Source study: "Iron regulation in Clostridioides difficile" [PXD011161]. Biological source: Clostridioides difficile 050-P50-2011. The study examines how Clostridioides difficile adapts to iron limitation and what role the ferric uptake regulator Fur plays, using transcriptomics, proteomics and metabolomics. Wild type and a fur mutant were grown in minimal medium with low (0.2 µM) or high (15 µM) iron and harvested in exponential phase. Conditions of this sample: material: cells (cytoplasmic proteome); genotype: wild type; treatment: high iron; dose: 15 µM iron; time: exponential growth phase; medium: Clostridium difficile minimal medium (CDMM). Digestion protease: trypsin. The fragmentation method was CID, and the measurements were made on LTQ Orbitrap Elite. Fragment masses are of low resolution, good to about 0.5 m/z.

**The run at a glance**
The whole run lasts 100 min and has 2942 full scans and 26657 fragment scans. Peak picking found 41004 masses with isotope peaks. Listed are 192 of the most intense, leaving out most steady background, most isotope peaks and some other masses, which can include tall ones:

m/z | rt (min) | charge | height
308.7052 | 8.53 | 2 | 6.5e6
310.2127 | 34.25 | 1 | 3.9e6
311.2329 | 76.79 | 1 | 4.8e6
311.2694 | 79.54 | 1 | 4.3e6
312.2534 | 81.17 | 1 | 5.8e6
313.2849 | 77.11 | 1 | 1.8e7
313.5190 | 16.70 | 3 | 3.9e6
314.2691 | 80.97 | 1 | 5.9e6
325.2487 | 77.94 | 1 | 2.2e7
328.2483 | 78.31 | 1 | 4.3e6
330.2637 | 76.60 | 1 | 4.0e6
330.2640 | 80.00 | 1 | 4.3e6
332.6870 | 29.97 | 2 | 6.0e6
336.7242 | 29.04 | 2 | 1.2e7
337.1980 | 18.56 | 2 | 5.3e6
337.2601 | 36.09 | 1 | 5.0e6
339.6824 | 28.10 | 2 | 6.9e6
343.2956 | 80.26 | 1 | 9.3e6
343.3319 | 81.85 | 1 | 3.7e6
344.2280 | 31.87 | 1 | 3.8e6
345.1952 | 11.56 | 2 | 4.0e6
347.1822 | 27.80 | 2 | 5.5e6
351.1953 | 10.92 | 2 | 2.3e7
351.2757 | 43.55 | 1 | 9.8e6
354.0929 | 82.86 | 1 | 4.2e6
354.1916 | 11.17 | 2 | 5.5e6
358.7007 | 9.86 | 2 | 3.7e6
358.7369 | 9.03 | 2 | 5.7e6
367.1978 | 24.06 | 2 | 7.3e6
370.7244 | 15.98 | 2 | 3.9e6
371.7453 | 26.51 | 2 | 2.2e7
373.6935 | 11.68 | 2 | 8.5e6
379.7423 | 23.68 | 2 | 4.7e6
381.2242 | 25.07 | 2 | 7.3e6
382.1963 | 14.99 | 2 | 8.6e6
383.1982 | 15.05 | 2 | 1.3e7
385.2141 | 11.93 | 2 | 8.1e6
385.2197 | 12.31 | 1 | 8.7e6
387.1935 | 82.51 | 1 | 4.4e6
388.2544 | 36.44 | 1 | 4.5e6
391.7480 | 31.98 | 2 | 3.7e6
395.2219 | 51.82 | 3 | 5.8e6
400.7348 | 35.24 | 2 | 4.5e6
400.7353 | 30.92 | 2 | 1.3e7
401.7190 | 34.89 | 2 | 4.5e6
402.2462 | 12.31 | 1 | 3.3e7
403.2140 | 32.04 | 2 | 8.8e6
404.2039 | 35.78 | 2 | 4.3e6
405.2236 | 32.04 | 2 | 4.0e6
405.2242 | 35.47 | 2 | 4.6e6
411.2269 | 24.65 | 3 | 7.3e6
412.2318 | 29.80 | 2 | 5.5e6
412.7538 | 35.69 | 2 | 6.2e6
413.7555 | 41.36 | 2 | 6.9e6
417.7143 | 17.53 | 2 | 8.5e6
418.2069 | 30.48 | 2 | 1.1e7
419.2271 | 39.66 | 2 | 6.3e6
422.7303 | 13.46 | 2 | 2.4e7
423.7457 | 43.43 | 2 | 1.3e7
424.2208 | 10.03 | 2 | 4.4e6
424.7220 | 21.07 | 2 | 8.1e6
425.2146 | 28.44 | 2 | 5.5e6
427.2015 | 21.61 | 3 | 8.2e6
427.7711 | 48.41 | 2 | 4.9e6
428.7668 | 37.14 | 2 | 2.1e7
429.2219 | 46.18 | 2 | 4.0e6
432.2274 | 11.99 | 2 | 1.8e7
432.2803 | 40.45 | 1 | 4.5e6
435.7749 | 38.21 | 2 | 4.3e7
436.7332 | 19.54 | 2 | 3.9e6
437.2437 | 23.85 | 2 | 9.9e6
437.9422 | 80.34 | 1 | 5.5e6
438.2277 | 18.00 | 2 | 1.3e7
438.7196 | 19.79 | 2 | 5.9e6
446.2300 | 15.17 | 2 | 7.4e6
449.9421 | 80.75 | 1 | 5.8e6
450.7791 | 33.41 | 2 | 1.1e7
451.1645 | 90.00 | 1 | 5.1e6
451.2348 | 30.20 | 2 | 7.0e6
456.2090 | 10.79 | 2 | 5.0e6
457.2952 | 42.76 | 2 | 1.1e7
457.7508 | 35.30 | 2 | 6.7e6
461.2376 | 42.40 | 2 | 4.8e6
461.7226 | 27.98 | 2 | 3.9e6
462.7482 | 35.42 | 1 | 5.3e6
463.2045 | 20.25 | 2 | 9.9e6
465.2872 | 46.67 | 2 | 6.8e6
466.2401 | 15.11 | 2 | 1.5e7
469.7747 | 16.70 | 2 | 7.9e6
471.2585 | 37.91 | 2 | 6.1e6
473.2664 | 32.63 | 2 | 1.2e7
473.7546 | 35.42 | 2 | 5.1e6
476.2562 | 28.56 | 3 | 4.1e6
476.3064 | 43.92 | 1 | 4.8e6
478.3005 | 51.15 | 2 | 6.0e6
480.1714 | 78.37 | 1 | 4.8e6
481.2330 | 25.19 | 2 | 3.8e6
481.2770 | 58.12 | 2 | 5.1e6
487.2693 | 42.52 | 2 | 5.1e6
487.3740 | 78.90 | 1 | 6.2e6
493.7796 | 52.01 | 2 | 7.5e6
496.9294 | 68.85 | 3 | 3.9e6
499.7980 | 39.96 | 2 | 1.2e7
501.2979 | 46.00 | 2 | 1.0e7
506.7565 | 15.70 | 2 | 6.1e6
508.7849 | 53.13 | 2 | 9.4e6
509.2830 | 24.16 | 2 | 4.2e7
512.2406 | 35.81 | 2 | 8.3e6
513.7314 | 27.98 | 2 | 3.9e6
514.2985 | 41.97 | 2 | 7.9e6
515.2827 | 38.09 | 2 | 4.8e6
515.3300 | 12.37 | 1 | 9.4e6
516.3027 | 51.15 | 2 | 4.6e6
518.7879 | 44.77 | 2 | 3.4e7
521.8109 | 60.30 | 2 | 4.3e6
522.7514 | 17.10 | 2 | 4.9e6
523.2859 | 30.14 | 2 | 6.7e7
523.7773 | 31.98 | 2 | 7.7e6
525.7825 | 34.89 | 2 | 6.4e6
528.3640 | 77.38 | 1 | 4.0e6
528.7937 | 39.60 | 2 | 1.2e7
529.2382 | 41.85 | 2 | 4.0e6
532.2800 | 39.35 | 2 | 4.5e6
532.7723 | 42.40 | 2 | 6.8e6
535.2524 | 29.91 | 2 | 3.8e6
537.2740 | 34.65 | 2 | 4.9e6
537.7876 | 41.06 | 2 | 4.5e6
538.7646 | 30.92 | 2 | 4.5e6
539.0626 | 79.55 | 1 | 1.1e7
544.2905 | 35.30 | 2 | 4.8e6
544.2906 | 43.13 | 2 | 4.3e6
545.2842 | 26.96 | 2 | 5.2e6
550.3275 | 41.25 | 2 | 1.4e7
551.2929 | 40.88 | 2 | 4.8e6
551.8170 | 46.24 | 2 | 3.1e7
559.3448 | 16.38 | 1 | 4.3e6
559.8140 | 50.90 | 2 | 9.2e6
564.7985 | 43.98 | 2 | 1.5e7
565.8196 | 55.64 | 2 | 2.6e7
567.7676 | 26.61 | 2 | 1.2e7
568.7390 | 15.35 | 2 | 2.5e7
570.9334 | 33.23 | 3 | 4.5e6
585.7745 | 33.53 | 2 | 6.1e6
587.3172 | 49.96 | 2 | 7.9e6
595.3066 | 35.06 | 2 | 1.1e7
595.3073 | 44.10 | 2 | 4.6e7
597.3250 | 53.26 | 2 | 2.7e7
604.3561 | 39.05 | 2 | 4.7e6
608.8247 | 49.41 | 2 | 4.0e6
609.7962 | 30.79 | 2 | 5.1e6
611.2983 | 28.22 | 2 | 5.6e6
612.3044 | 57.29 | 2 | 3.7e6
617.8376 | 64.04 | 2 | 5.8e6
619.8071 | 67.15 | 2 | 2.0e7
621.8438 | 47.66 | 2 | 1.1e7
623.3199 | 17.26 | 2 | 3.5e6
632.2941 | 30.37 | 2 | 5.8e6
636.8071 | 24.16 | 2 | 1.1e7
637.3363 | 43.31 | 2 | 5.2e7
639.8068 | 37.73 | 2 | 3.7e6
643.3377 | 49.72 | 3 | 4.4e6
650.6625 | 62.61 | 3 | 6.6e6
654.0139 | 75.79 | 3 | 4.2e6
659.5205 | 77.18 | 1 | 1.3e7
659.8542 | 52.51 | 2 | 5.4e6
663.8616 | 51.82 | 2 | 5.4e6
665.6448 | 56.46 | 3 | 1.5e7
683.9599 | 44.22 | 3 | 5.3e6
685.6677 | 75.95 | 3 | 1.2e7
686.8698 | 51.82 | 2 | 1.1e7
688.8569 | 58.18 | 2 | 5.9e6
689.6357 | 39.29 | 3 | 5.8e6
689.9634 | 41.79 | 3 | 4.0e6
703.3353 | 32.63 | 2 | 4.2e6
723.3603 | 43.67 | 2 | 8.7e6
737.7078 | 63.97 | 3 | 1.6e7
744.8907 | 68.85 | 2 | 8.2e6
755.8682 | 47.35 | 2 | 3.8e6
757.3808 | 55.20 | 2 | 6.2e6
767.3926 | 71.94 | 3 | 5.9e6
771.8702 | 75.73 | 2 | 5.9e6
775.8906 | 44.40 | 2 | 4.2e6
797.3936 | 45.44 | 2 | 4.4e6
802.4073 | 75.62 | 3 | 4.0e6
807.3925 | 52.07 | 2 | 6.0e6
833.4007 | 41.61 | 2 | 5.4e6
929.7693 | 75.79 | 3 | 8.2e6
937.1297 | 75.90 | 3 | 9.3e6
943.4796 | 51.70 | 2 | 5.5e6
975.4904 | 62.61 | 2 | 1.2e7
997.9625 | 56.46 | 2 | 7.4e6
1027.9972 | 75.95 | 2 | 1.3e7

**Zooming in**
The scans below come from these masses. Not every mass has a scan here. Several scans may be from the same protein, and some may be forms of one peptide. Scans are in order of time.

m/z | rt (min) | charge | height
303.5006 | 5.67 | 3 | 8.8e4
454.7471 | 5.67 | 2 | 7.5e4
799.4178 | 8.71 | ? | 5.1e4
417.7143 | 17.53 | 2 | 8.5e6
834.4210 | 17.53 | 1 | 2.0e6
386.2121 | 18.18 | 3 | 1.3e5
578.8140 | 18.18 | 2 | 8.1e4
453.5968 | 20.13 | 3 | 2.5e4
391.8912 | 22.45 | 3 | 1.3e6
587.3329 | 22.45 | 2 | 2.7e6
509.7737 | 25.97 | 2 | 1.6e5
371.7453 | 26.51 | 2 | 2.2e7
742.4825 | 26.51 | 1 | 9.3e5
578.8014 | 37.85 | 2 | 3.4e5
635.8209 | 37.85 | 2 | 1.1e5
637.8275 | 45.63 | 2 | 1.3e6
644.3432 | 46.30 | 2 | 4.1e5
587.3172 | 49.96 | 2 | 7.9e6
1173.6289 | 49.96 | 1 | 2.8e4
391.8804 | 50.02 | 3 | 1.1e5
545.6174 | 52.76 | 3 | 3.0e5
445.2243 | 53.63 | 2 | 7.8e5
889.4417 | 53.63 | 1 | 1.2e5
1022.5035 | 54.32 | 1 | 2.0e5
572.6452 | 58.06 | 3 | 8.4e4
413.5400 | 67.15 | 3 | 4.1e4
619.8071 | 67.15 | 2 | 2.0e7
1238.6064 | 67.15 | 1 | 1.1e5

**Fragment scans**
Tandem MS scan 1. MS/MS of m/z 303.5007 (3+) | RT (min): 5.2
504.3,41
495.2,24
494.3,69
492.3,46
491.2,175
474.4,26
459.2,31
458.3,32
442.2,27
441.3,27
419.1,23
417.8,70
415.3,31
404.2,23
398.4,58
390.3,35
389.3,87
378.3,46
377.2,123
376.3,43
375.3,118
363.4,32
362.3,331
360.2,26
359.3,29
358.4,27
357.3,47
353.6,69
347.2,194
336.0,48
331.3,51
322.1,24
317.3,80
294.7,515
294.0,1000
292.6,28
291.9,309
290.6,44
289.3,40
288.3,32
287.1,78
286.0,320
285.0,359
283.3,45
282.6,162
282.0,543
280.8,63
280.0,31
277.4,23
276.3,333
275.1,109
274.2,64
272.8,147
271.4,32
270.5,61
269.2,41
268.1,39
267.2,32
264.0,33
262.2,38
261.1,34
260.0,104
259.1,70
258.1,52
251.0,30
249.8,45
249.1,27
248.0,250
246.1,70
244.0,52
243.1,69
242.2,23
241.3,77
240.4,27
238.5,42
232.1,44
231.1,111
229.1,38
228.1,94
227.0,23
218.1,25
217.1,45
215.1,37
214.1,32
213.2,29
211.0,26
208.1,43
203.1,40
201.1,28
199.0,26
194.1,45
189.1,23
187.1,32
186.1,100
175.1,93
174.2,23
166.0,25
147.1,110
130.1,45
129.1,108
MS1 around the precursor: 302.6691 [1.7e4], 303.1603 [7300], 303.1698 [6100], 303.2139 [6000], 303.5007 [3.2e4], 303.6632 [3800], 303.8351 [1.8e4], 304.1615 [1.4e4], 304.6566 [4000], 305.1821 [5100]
Top candidate: GKTQM(ox)VTK
Confidence: secure
From: Magnesium-transporting ATPase, P-type 1 (mgtA, Q180M0)
What each peak is: [(129.1, "y1-H2O"), (147.1, "y1"), (186.1, "b2"), (231.1, "y2-NH3"), (248.0, "y2 or y4++"), (272.8, "b5-H2O++"), (282.0, "b5++"), (347.2, "y3"), (362.3, "y6++")]

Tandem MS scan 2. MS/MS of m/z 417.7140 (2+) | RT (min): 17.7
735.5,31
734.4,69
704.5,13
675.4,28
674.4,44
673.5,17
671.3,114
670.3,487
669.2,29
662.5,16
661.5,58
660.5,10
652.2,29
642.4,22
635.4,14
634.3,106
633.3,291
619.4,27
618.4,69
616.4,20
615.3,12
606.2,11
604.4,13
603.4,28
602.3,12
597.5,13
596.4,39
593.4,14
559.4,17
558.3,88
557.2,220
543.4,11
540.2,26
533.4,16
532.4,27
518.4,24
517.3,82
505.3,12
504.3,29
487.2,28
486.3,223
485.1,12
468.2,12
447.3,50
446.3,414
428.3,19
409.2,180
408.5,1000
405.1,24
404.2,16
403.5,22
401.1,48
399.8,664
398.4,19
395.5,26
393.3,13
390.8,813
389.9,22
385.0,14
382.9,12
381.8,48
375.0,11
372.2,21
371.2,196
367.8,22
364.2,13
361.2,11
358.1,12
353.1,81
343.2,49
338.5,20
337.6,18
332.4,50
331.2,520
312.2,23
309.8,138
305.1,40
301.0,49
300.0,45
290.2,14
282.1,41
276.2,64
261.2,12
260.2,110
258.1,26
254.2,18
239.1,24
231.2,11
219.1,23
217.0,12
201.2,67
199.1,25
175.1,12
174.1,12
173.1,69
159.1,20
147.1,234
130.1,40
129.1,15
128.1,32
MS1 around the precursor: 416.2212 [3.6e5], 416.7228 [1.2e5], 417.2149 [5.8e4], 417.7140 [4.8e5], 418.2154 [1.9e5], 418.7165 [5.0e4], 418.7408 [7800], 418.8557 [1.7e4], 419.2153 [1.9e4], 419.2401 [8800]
Top candidate: ESTADAIK
Confidence: secure
From: Magnesium-transporting ATPase, P-type 1 (mgtA, Q180M0)
What each peak is: [(130.1, "y1-NH3"), (147.1, "y1"), (199.1, "b2-H2O"), (260.2, "y2"), (309.8, "y6++"), (331.2, "y3"), (353.1, "y7++"), (371.2, "b4-H2O"), (372.2, "b4-H2O 13C"), (408.5, "prec-H2O++"), (446.3, "y4"), (447.3, "y4 13C"), (486.3, "b5-H2O"), (487.2, "b5-H2O 13C"), (504.3, "b5"), (505.3, "b5 13C"), (517.3, "y5"), (518.4, "y5 13C"), (557.2, "b6-H2O"), (558.3, "b6-H2O 13C"), (618.4, "y6"), (619.4, "y6 13C"), (670.3, "b7-H2O"), (671.3, "b7-H2O 13C")]

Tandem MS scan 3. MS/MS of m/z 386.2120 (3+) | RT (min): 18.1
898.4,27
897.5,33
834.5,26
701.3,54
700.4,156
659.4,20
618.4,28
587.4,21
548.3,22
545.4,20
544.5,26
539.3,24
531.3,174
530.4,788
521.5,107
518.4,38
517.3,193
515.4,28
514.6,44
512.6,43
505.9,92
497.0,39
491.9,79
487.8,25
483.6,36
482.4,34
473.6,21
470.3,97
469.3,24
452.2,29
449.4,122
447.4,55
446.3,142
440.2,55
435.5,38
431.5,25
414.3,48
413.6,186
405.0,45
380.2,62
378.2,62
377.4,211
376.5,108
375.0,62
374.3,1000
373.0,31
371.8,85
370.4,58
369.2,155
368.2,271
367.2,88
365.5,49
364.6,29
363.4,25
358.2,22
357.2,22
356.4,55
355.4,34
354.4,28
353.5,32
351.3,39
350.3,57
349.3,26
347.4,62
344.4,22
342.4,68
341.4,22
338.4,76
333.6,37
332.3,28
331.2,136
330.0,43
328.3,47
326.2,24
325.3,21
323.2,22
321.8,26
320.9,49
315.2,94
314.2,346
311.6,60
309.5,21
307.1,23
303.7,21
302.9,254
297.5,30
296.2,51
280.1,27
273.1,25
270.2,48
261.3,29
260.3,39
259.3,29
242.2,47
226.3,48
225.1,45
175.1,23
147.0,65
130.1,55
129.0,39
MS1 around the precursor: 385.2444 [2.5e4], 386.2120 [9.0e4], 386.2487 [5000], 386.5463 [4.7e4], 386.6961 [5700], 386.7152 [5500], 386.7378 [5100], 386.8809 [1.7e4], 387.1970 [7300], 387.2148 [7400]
Against scan 2, the neutral mass is about 322.20 Da heavier. Shared peaks include that scan's y1, y2, y3, y4, y5 and y6.
Top candidate: PPKESTADAIK
Confidence: secure
From: Magnesium-transporting ATPase, P-type 1 (mgtA, Q180M0)
What each peak is: [(147.0, "y1"), (260.3, "y2"), (314.2, "y3-NH3"), (323.2, "b3"), (331.2, "y3"), (413.6, "b8++"), (446.3, "y4"), (447.4, "y4 13C"), (449.4, "b9++"), (452.2, "b4"), (505.9, "b10++"), (517.3, "y5"), (518.4, "y5 13C"), (530.4, "y10++"), (539.3, "b5"), (618.4, "y6"), (897.5, "b9")]

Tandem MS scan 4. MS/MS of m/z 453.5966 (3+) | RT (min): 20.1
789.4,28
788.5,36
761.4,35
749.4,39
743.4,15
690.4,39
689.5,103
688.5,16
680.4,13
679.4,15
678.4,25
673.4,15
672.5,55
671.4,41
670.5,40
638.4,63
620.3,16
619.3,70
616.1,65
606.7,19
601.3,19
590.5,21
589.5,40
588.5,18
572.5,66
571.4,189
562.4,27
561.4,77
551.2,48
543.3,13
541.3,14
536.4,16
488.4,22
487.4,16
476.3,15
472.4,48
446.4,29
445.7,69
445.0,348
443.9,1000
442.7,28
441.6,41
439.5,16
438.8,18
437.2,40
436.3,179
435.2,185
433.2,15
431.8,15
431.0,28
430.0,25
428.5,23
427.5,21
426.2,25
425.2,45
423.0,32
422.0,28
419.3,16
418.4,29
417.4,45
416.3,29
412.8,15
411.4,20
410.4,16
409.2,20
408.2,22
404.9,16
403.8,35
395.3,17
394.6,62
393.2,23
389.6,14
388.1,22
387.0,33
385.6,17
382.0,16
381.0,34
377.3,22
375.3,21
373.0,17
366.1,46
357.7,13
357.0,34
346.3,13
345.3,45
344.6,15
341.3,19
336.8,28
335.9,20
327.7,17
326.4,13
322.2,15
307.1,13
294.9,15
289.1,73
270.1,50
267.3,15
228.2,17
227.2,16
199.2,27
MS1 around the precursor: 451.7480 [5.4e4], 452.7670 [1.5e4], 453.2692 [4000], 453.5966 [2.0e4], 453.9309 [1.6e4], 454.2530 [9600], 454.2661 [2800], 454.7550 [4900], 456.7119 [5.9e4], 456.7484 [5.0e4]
Top candidate: RLTTVVQDNKGK
Confidence: secure
From: Magnesium-transporting ATPase, P-type 1 (mgtA, Q180M0)
What each peak is: [(443.9, "y8++"), (446.4, "y4"), (472.4, "b4"), (561.4, "y5"), (562.4, "y5 13C"), (571.4, "b5"), (572.5, "b5 13C"), (670.5, "b6"), (689.5, "y6"), (690.4, "y6 13C"), (788.5, "y7")]

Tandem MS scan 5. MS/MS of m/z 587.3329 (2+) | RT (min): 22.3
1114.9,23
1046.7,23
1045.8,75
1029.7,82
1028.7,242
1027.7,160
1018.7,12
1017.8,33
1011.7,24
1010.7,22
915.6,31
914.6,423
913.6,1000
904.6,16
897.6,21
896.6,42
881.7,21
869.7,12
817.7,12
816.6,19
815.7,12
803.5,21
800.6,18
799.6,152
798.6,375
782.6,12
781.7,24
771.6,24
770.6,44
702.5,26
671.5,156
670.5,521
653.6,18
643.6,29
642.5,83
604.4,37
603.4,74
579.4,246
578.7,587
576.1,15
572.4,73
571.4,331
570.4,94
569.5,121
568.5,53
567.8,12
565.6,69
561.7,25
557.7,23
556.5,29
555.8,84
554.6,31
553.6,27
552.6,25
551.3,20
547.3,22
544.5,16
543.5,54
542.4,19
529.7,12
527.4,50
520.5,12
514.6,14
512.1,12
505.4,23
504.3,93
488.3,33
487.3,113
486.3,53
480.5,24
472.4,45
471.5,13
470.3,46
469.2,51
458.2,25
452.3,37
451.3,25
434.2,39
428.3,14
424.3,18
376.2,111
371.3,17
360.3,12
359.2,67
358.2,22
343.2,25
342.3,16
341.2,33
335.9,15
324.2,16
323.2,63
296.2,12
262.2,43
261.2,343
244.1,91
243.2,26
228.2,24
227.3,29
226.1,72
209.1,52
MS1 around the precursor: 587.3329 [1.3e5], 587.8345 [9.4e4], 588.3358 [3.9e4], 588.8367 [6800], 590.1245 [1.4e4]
Compared with scan 4, this peptide measures about 185.12 Da lighter. The peaks in common include that scan's b4, b5 and b6. Moved by the same mass: scan 4's y4 to 261.2 (y2 here), y5 to 376.2 (y3 here), y6 to 504.3 (y4 here), y7 to 603.4 (y5 here).
Top candidate: RLTTVVQDNK
Confidence: secure
From: Magnesium-transporting ATPase, P-type 1 (mgtA, Q180M0)
What each peak is: [(243.2, "y2-H2O"), (244.1, "y2-NH3"), (261.2, "y2"), (358.2, "y3-H2O"), (359.2, "y3-NH3"), (360.3, "y3-NH3 13C"), (376.2, "y3"), (472.4, "b4"), (486.3, "y4-H2O"), (487.3, "y4-NH3"), (488.3, "y4-NH3 13C"), (504.3, "y4"), (505.4, "y4 13C"), (571.4, "b5"), (572.4, "b5 13C"), (578.7, "prec-H2O++"), (603.4, "y5"), (604.4, "y5 13C"), (642.5, "a6"), (670.5, "b6"), (671.5, "b6 13C"), (702.5, "y6"), (770.6, "a7"), (798.6, "b7"), (799.6, "b7 13C"), (803.5, "y7"), (896.6, "b8-NH3"), (897.6, "b8-NH3 13C"), (913.6, "b8"), (914.6, "b8 13C"), (1027.7, "b9")]

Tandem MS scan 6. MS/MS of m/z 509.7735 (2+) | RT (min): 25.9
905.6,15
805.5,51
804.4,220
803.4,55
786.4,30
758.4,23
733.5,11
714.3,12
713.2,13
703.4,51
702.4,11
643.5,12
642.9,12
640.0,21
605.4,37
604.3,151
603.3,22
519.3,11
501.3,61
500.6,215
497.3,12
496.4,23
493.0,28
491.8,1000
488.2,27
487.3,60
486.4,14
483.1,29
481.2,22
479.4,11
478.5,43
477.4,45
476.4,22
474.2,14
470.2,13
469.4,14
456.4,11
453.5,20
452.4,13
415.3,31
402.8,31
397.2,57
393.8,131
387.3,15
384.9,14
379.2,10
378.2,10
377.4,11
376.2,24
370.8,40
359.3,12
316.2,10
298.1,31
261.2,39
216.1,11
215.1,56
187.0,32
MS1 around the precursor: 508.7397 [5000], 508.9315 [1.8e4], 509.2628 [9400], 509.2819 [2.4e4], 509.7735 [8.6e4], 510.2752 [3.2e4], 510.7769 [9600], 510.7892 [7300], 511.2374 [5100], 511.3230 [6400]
Compared with scan 5, this peptide measures about 155.12 Da lighter. The peaks in common include that scan's y2 and y3. Moved by the same mass: scan 5's b8 to 758.4 (b7 here).
Top candidate: LTTVVQ(deam)DNK
Confidence: probable
From: Magnesium-transporting ATPase, P-type 1 (mgtA, Q180M0)
What each peak is: [(215.1, "b2"), (261.2, "y2"), (298.1, "b3-H2O"), (376.2, "y3"), (393.8, "y7-H2O++"), (397.2, "b4-H2O"), (402.8, "y7++"), (415.3, "b4"), (487.3, "y4-H2O"), (496.4, "b5-H2O"), (500.6, "prec-H2O++"), (604.3, "y5"), (605.4, "y5 13C"), (703.4, "y6"), (758.4, "b7"), (786.4, "y7-H2O"), (804.4, "y7"), (805.5, "y7 13C")]

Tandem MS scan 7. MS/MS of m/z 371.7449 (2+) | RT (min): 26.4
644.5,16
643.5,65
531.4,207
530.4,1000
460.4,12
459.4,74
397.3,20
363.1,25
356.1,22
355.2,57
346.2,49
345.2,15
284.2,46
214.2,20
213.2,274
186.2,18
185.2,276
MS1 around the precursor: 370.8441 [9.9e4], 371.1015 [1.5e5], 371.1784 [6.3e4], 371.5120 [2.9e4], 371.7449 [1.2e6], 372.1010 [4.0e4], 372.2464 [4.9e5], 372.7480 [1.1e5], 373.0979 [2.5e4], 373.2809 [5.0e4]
Top candidate: VLAIAQK
Confidence: secure
From: Magnesium-transporting ATPase, P-type 1 (mgtA, Q180M0)
What each peak is: [(185.2, "a2"), (213.2, "b2"), (284.2, "b3"), (346.2, "y3"), (397.3, "b4"), (459.4, "y4"), (460.4, "y4 13C"), (530.4, "y5"), (531.4, "y5 13C"), (643.5, "y6"), (644.5, "y6 13C")]

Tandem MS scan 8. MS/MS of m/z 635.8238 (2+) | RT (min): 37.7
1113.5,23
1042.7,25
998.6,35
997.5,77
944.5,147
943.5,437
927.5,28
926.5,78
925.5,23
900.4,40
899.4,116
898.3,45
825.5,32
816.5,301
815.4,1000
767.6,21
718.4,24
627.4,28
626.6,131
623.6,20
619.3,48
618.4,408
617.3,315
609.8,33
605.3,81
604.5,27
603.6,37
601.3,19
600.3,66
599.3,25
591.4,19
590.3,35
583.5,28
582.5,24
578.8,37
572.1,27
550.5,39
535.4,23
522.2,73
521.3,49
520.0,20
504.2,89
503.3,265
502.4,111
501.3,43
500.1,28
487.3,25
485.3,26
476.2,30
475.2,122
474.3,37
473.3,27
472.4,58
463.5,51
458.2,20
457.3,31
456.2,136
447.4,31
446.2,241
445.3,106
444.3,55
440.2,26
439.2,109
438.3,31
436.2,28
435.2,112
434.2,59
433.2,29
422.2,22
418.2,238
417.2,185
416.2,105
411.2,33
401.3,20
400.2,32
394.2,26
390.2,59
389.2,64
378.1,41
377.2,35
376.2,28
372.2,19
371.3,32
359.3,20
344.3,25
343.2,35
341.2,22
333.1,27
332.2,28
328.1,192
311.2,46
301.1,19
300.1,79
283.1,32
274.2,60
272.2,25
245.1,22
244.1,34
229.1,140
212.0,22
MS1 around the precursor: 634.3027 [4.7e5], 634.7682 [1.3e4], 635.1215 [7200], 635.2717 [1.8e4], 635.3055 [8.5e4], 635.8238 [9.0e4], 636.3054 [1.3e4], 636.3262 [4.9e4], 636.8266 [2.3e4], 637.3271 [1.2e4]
Top candidate: NGGVQPLTDDVR
Confidence: secure
From: Magnesium-transporting ATPase, P-type 1 (mgtA, Q180M0)
What each peak is: [(212.0, "b3-NH3"), (229.1, "b3"), (274.2, "y2"), (300.1, "a4"), (311.2, "b4-NH3"), (328.1, "b4"), (389.2, "y3"), (439.2, "b5-NH3"), (440.2, "b5-NH3 13C"), (456.2, "b5"), (457.3, "b5 13C"), (504.2, "y4"), (605.3, "y5"), (626.6, "prec-H2O++"), (718.4, "y6"), (815.4, "y7"), (816.5, "y7 13C"), (925.5, "y8-H2O"), (926.5, "y8-NH3"), (927.5, "y8-NH3 13C"), (943.5, "y8"), (944.5, "y8 13C"), (997.5, "b10"), (998.6, "b10 13C")]

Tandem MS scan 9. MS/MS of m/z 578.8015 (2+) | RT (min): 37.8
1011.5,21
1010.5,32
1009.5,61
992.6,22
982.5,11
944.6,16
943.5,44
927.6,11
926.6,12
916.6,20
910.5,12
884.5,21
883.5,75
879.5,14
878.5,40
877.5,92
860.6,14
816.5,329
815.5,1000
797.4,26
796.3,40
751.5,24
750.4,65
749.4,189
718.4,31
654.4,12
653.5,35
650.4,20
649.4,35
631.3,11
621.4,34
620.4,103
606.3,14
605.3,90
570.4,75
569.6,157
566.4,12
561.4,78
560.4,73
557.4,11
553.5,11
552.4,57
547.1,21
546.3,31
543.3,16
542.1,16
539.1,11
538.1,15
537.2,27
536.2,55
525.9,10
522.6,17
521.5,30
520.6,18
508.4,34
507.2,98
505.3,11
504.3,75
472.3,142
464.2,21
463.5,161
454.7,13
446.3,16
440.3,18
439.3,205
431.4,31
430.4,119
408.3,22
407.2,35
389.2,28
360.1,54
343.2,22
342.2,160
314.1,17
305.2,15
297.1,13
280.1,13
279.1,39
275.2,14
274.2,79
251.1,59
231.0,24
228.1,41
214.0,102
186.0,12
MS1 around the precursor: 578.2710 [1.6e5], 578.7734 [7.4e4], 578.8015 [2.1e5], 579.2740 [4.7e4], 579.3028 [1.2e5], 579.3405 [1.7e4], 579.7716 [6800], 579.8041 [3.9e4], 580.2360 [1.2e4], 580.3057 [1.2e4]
Against scan 8, the neutral mass is about 114.04 Da lighter. The two peak together, so the shorter may have broken off the longer in the ion source. Shared peaks include scan 8's y2, y3, y4, y5, y6, y7 and y8. Moved by the same mass: that scan's b4 to 214.0 (b3 here), b5 to 342.2 (b4 here), b10 to 883.5 (b9 here).
Top candidate: GGVQPLTDDVR
Confidence: secure
From: Magnesium-transporting ATPase, P-type 1 (mgtA, Q180M0)
What each peak is: [(214.0, "b3"), (274.2, "y2"), (342.2, "b4"), (389.2, "y3"), (439.3, "b5"), (440.3, "b5 13C"), (463.5, "y8-H2O++"), (472.3, "y8++"), (504.3, "y4"), (505.3, "y4 13C"), (552.4, "b6"), (553.5, "b6 13C"), (569.6, "prec-H2O++"), (605.3, "y5"), (606.3, "y5 13C"), (653.5, "b7"), (654.4, "b7 13C"), (718.4, "y6"), (815.5, "y7"), (816.5, "y7 13C"), (883.5, "b9"), (884.5, "b9 13C"), (943.5, "y8"), (944.6, "y8 13C")]

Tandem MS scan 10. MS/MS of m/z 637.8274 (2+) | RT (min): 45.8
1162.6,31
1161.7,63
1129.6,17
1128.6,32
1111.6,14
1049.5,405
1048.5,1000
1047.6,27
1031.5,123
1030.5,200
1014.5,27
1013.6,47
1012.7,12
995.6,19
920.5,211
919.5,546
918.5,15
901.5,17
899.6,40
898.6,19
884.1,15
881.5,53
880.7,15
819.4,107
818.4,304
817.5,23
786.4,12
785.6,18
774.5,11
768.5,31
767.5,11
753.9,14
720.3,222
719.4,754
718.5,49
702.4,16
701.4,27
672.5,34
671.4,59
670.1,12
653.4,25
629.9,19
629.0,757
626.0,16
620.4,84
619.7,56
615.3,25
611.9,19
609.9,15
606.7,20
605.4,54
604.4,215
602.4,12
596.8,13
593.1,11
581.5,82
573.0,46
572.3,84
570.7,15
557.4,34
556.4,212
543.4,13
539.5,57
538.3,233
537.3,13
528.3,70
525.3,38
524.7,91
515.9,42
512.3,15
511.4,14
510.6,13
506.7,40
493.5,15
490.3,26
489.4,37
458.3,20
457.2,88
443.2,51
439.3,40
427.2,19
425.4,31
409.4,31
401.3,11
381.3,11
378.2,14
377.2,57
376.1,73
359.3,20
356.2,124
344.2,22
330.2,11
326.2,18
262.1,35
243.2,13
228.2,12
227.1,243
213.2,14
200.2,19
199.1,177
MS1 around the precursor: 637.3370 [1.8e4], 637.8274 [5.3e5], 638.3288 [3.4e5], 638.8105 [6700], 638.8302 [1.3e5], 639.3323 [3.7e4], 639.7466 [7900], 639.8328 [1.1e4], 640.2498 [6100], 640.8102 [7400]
Top candidate: ILETVDNLN(deam)DK
Confidence: probable
Close rivals: ILETVDN(deam)LNDK (outside chance)
Same sequence; the site is what is uncertain.
From: Magnesium-transporting ATPase, P-type 1 (mgtA, Q180M0)
What each peak is for the first candidate: [(199.1, "a2"), (227.1, "b2"), (262.1, "y2"), (356.2, "b3"), (359.3, "y3-H2O"), (377.2, "y3"), (378.2, "y3 13C"), (439.3, "b4-H2O"), (457.2, "b4"), (458.3, "b4 13C"), (490.3, "y4"), (524.7, "y9++"), (528.3, "a5"), (538.3, "b5-H2O"), (539.5, "b5-H2O 13C"), (556.4, "b5"), (557.4, "b5 13C"), (572.3, "y10-H2O++"), (581.5, "y10++"), (604.4, "y5"), (605.4, "y5 13C"), (629.0, "prec-H2O++"), (653.4, "b6-H2O"), (671.4, "b6"), (672.5, "b6 13C"), (701.4, "y6-H2O"), (702.4, "y6-H2O 13C"), (719.4, "y6"), (720.3, "y6 13C"), (768.5, "b7-NH3"), (818.4, "y7"), (819.4, "y7 13C"), (881.5, "b8-NH3"), (919.5, "y8"), (920.5, "y8 13C"), (1013.6, "b9"), (1014.5, "b9 13C"), (1030.5, "y9-H2O"), (1048.5, "y9"), (1049.5, "y9 13C"), (1128.6, "b10"), (1129.6, "b10 13C"), (1161.7, "y10"), (1162.6, "y10 13C")]

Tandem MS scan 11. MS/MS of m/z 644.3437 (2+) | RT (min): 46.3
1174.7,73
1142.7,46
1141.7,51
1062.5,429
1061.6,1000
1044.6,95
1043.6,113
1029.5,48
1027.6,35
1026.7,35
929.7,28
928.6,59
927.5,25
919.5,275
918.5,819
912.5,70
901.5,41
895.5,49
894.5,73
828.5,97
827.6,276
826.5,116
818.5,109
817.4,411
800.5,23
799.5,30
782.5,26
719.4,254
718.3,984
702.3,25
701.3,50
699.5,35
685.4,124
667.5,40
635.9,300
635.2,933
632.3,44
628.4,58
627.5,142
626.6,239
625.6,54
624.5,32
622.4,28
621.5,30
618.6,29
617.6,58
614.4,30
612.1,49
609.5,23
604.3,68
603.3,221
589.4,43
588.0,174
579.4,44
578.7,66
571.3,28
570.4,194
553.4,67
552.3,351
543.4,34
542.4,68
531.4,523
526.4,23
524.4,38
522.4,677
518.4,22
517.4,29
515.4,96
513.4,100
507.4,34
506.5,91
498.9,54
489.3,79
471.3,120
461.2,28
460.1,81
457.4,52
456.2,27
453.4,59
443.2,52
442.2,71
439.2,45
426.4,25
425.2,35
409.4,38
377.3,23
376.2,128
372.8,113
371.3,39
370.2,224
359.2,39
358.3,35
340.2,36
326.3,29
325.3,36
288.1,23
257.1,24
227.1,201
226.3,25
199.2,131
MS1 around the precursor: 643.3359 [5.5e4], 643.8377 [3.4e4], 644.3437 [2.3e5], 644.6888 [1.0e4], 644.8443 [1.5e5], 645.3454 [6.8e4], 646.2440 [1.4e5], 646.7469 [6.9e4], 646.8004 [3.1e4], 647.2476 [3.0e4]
Against scan 10, the neutral mass is about 13.03 Da heavier. Shared peaks include scan 10's b2. Shifted by that mass, divided by the ion's charge: scan 10's b9 to 1026.7, b10 to 1141.7, y9 to 1061.6, y9++ to 531.4, y10++ to 588.0.
Top candidate: ILE(me)TVDNLNDK
Confidence: probable
From: Magnesium-transporting ATPase, P-type 1 (mgtA, Q180M0)
What each peak is: [(199.2, "a2"), (227.1, "b2"), (359.2, "y3-NH3"), (370.2, "b3"), (371.3, "b3 13C"), (376.2, "y3"), (377.3, "y3 13C"), (453.4, "b4-H2O"), (471.3, "b4"), (489.3, "y4"), (522.4, "y9-H2O++"), (531.4, "y9++"), (542.4, "a5"), (552.3, "b5-H2O"), (553.4, "b5-H2O 13C"), (570.4, "b5"), (571.3, "b5 13C"), (588.0, "y10++"), (603.3, "y5"), (604.3, "y5 13C"), (635.2, "prec-H2O++"), (685.4, "b6"), (701.3, "y6-NH3"), (702.3, "y6-NH3 13C"), (718.3, "y6"), (719.4, "y6 13C"), (782.5, "b7-NH3"), (817.4, "y7"), (818.5, "y7 13C"), (894.5, "b8-H2O"), (901.5, "y8-NH3"), (912.5, "b8"), (918.5, "y8"), (919.5, "y8 13C"), (1026.7, "b9"), (1043.6, "y9-H2O"), (1061.6, "y9"), (1062.5, "y9 13C"), (1141.7, "b10"), (1142.7, "b10 13C")]

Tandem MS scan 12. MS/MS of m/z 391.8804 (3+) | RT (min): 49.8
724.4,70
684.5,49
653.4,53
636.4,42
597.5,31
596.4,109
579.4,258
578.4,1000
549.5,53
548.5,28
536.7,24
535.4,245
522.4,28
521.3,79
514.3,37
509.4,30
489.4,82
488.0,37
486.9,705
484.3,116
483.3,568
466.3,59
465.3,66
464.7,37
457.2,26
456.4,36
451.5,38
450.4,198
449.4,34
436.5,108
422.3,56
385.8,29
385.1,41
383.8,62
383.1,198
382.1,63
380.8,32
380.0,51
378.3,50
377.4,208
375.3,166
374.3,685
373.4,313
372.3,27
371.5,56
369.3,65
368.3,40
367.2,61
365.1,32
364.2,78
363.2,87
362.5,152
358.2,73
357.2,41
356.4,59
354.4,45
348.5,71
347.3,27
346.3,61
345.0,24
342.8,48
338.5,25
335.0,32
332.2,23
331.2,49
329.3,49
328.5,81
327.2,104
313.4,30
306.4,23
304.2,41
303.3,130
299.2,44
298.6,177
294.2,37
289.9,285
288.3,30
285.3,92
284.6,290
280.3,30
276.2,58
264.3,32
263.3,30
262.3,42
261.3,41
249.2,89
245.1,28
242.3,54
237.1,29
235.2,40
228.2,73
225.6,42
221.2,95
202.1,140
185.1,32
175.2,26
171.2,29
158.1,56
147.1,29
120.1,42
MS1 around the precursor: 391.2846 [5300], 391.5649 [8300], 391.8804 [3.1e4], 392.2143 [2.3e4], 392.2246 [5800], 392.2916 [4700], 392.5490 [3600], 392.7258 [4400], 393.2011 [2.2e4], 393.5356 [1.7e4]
Top candidate: SNPSPIGAFGVK
Confidence: secure
From: Magnesium-transporting ATPase, P-type 1 (mgtA, Q180M0)
What each peak is: [(120.1, "Imm-F"), (147.1, "y1"), (202.1, "b2"), (285.3, "y3-H2O"), (289.9, "y6++ or b6-H2O++"), (298.6, "b6++"), (299.2, "b3"), (303.3, "y3"), (327.2, "b7++"), (436.5, "b9++"), (450.4, "y4"), (451.5, "y4 13C"), (483.3, "b5"), (484.3, "b5 13C"), (486.9, "y10++"), (521.3, "y5"), (522.4, "y5 13C"), (578.4, "y6"), (579.4, "y6 13C"), (596.4, "b6"), (597.5, "b6 13C"), (653.4, "b7"), (724.4, "b8")]

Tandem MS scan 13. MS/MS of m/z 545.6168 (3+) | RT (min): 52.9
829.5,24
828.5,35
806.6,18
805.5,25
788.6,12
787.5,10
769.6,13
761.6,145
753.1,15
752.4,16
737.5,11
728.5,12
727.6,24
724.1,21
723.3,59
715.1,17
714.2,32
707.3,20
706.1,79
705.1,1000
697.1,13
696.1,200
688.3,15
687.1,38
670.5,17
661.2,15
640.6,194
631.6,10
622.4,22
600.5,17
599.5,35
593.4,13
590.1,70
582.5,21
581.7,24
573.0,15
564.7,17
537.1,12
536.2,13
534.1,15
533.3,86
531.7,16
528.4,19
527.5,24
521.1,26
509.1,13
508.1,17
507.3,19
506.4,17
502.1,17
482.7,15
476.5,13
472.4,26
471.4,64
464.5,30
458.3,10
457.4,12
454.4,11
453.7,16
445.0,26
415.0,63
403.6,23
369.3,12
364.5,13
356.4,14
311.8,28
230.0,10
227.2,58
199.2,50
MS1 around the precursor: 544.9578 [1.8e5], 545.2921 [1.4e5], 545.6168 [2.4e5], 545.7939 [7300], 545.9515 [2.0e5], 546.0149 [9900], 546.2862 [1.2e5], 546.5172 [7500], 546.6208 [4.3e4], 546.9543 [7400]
Relative to scan 10, the neutral mass is about 360.19 Da heavier. The peaks in common include that scan's b2. Moved by the same mass, divided by the ion's charge: scan 10's y2 to 622.4 (y5 here), y9++ to 705.1 (y12++ here), y10++ to 761.6 (y13++ here).
Top candidate: ILETVDNLN(deam)DKGFR
Confidence: probable
Close rivals: ILETVDN(deam)LNDKGFR (outside chance)
Same sequence; the site is what is uncertain.
From: Magnesium-transporting ATPase, P-type 1 (mgtA, Q180M0)
What each peak is for the first candidate: [(199.2, "a2"), (227.2, "b2"), (311.8, "y5++"), (622.4, "y5"), (640.6, "y11++"), (696.1, "y12-H2O++"), (705.1, "y12++"), (761.6, "y13++")]

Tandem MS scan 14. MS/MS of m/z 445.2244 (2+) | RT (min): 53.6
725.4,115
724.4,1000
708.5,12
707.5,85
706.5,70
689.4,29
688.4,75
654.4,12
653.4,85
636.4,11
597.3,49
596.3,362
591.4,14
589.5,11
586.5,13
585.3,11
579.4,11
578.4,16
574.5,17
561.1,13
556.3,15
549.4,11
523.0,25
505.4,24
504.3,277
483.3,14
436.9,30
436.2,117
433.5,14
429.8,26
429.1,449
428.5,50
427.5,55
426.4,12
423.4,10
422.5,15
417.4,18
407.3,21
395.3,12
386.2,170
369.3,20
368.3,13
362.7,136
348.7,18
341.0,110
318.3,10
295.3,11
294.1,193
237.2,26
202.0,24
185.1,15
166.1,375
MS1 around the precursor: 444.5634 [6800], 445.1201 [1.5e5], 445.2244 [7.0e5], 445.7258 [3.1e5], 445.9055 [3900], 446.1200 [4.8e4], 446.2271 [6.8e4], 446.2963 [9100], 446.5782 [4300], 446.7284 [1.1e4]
Compared with scan 12, this peptide measures about 284.19 Da lighter. Recurring here: that scan's b2, b6, b7 and b8. Shifted by that mass: that scan's y4 to 166.1 (y1 here), y5 to 237.2 (y2 here), y6 to 294.1 (y3 here).
Top candidate: SNPSPIGAF
Confidence: secure
From: Magnesium-transporting ATPase, P-type 1 (mgtA, Q180M0)
What each peak is: [(166.1, "y1"), (202.0, "b2"), (237.2, "y2"), (294.1, "y3"), (369.3, "b4-NH3"), (386.2, "b4"), (407.3, "y4"), (436.2, "prec-H2O++"), (504.3, "y5"), (505.4, "y5 13C"), (596.3, "b6"), (597.3, "b6 13C"), (653.4, "b7"), (654.4, "b7 13C"), (688.4, "y7"), (689.4, "y7 13C"), (706.5, "b8-H2O"), (707.5, "b8-NH3"), (708.5, "b8-NH3 13C"), (724.4, "b8"), (725.4, "b8 13C")]

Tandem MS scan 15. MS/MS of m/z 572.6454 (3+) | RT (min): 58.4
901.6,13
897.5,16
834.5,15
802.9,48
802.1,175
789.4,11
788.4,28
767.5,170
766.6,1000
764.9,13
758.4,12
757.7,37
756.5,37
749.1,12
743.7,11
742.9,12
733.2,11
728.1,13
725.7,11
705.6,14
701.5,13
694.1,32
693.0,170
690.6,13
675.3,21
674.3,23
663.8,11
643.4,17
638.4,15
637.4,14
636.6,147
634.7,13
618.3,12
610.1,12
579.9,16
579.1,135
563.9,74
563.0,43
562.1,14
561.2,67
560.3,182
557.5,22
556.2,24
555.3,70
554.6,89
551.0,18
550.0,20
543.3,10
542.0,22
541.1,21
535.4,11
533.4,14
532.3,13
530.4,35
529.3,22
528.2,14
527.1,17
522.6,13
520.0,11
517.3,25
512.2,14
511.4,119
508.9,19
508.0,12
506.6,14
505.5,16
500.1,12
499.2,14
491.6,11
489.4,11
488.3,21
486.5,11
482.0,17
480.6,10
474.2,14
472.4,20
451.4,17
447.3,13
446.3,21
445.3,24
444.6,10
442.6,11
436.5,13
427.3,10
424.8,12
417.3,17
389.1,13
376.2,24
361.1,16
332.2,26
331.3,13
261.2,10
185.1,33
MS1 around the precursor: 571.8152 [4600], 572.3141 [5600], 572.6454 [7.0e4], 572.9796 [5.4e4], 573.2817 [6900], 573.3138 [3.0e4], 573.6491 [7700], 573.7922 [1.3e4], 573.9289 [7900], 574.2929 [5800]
Top candidate: LAFLDPPKESTADAIK
Confidence: secure
From: Magnesium-transporting ATPase, P-type 1 (mgtA, Q180M0)
What each peak is: [(185.1, "b2"), (332.2, "b3"), (445.3, "b4"), (511.4, "y14+++"), (517.3, "y5"), (530.4, "y10++"), (550.0, "b10++"), (560.3, "b5"), (561.2, "b5 13C"), (579.1, "y11++"), (636.6, "y12++"), (693.0, "y13++"), (766.6, "y14++"), (802.1, "y15++")]

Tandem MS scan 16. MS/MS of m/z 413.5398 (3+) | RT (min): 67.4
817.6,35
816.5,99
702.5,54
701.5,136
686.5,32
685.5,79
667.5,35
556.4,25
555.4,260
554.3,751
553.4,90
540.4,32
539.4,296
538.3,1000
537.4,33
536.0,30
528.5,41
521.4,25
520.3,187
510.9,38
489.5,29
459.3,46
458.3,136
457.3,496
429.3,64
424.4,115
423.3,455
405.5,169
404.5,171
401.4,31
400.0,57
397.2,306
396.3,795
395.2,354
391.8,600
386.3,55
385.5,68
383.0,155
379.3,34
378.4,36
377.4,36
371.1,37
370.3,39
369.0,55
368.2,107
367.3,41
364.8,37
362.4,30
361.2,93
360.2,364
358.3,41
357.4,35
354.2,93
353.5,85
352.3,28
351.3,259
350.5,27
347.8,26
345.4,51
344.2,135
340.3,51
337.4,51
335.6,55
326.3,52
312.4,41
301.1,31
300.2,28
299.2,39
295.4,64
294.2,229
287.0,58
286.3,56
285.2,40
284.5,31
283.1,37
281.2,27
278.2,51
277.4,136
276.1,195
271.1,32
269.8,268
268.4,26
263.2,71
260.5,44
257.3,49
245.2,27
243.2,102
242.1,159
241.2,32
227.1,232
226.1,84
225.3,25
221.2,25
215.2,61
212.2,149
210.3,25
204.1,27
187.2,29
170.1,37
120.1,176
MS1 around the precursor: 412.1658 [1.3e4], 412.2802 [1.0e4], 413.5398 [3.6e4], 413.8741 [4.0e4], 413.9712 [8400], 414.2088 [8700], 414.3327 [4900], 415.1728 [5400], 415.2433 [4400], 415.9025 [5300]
Top candidate: VDEIPFDFTR
Confidence: secure
From: Magnesium-transporting ATPase, P-type 1 (mgtA, Q180M0)
What each peak is: [(120.1, "Imm-F"), (187.2, "a2"), (212.2, "y3++"), (215.2, "b2"), (269.8, "y4++"), (276.1, "y2"), (344.2, "b3"), (351.3, "b6++"), (391.8, "y6++"), (423.3, "y3"), (424.4, "y3 13C"), (457.3, "b4"), (458.3, "b4 13C"), (520.3, "y4-H2O"), (521.4, "y4-H2O 13C"), (538.3, "y4"), (539.4, "y4 13C"), (554.3, "b5"), (555.4, "b5 13C"), (701.5, "b6"), (702.5, "b6 13C"), (816.5, "b7"), (817.6, "b7 13C")]

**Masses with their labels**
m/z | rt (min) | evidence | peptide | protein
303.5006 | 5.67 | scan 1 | GKTQM(ox)VTK | mgtA
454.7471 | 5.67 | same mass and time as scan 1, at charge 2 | GKTQM(ox)VTK | mgtA
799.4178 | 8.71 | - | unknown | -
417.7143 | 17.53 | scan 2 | ESTADAIK | mgtA
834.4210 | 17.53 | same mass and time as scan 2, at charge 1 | ESTADAIK | mgtA
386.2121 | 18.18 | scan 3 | PPKESTADAIK | mgtA
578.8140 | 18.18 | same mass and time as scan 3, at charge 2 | PPKESTADAIK | mgtA
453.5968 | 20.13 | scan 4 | RLTTVVQDNKGK | mgtA
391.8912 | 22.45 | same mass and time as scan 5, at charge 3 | RLTTVVQDNK | mgtA
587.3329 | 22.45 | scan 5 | RLTTVVQDNK | mgtA
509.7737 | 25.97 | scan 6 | LTTVVQ(deam)DNK | mgtA
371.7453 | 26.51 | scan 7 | VLAIAQK | mgtA
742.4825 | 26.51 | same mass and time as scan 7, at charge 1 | VLAIAQK | mgtA
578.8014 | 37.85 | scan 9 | GGVQPLTDDVR | mgtA
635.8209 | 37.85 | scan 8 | NGGVQPLTDDVR | mgtA
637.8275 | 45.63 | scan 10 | ILETVDNLN(deam)DK (site uncertain) | mgtA
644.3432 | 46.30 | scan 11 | ILE(me)TVDNLNDK | mgtA
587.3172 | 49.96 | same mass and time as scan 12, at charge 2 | SNPSPIGAFGVK | mgtA
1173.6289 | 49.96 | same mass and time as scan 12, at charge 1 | SNPSPIGAFGVK | mgtA
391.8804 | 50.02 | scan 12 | SNPSPIGAFGVK | mgtA
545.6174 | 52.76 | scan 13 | ILETVDNLN(deam)DKGFR (site uncertain) | mgtA
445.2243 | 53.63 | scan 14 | SNPSPIGAF | mgtA
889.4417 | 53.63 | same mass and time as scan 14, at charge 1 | SNPSPIGAF | mgtA
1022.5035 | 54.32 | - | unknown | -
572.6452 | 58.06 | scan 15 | LAFLDPPKESTADAIK | mgtA
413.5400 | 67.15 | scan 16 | VDEIPFDFTR | mgtA
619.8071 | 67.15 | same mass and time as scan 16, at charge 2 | VDEIPFDFTR | mgtA
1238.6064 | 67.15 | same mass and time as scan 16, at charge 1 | VDEIPFDFTR | mgtA

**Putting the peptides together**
- Scans 1, 2, 3, 4, 5, 6, 7, 8, 9, 10, 11, 12, 13, 14, 15 and 16: 15 peptides of Magnesium-transporting ATPase, P-type 1 (mgtA, Q180M0). These scans cover residues 439-448, 450-467, 483-494, 497-529 and 540-555 of its 921 residues.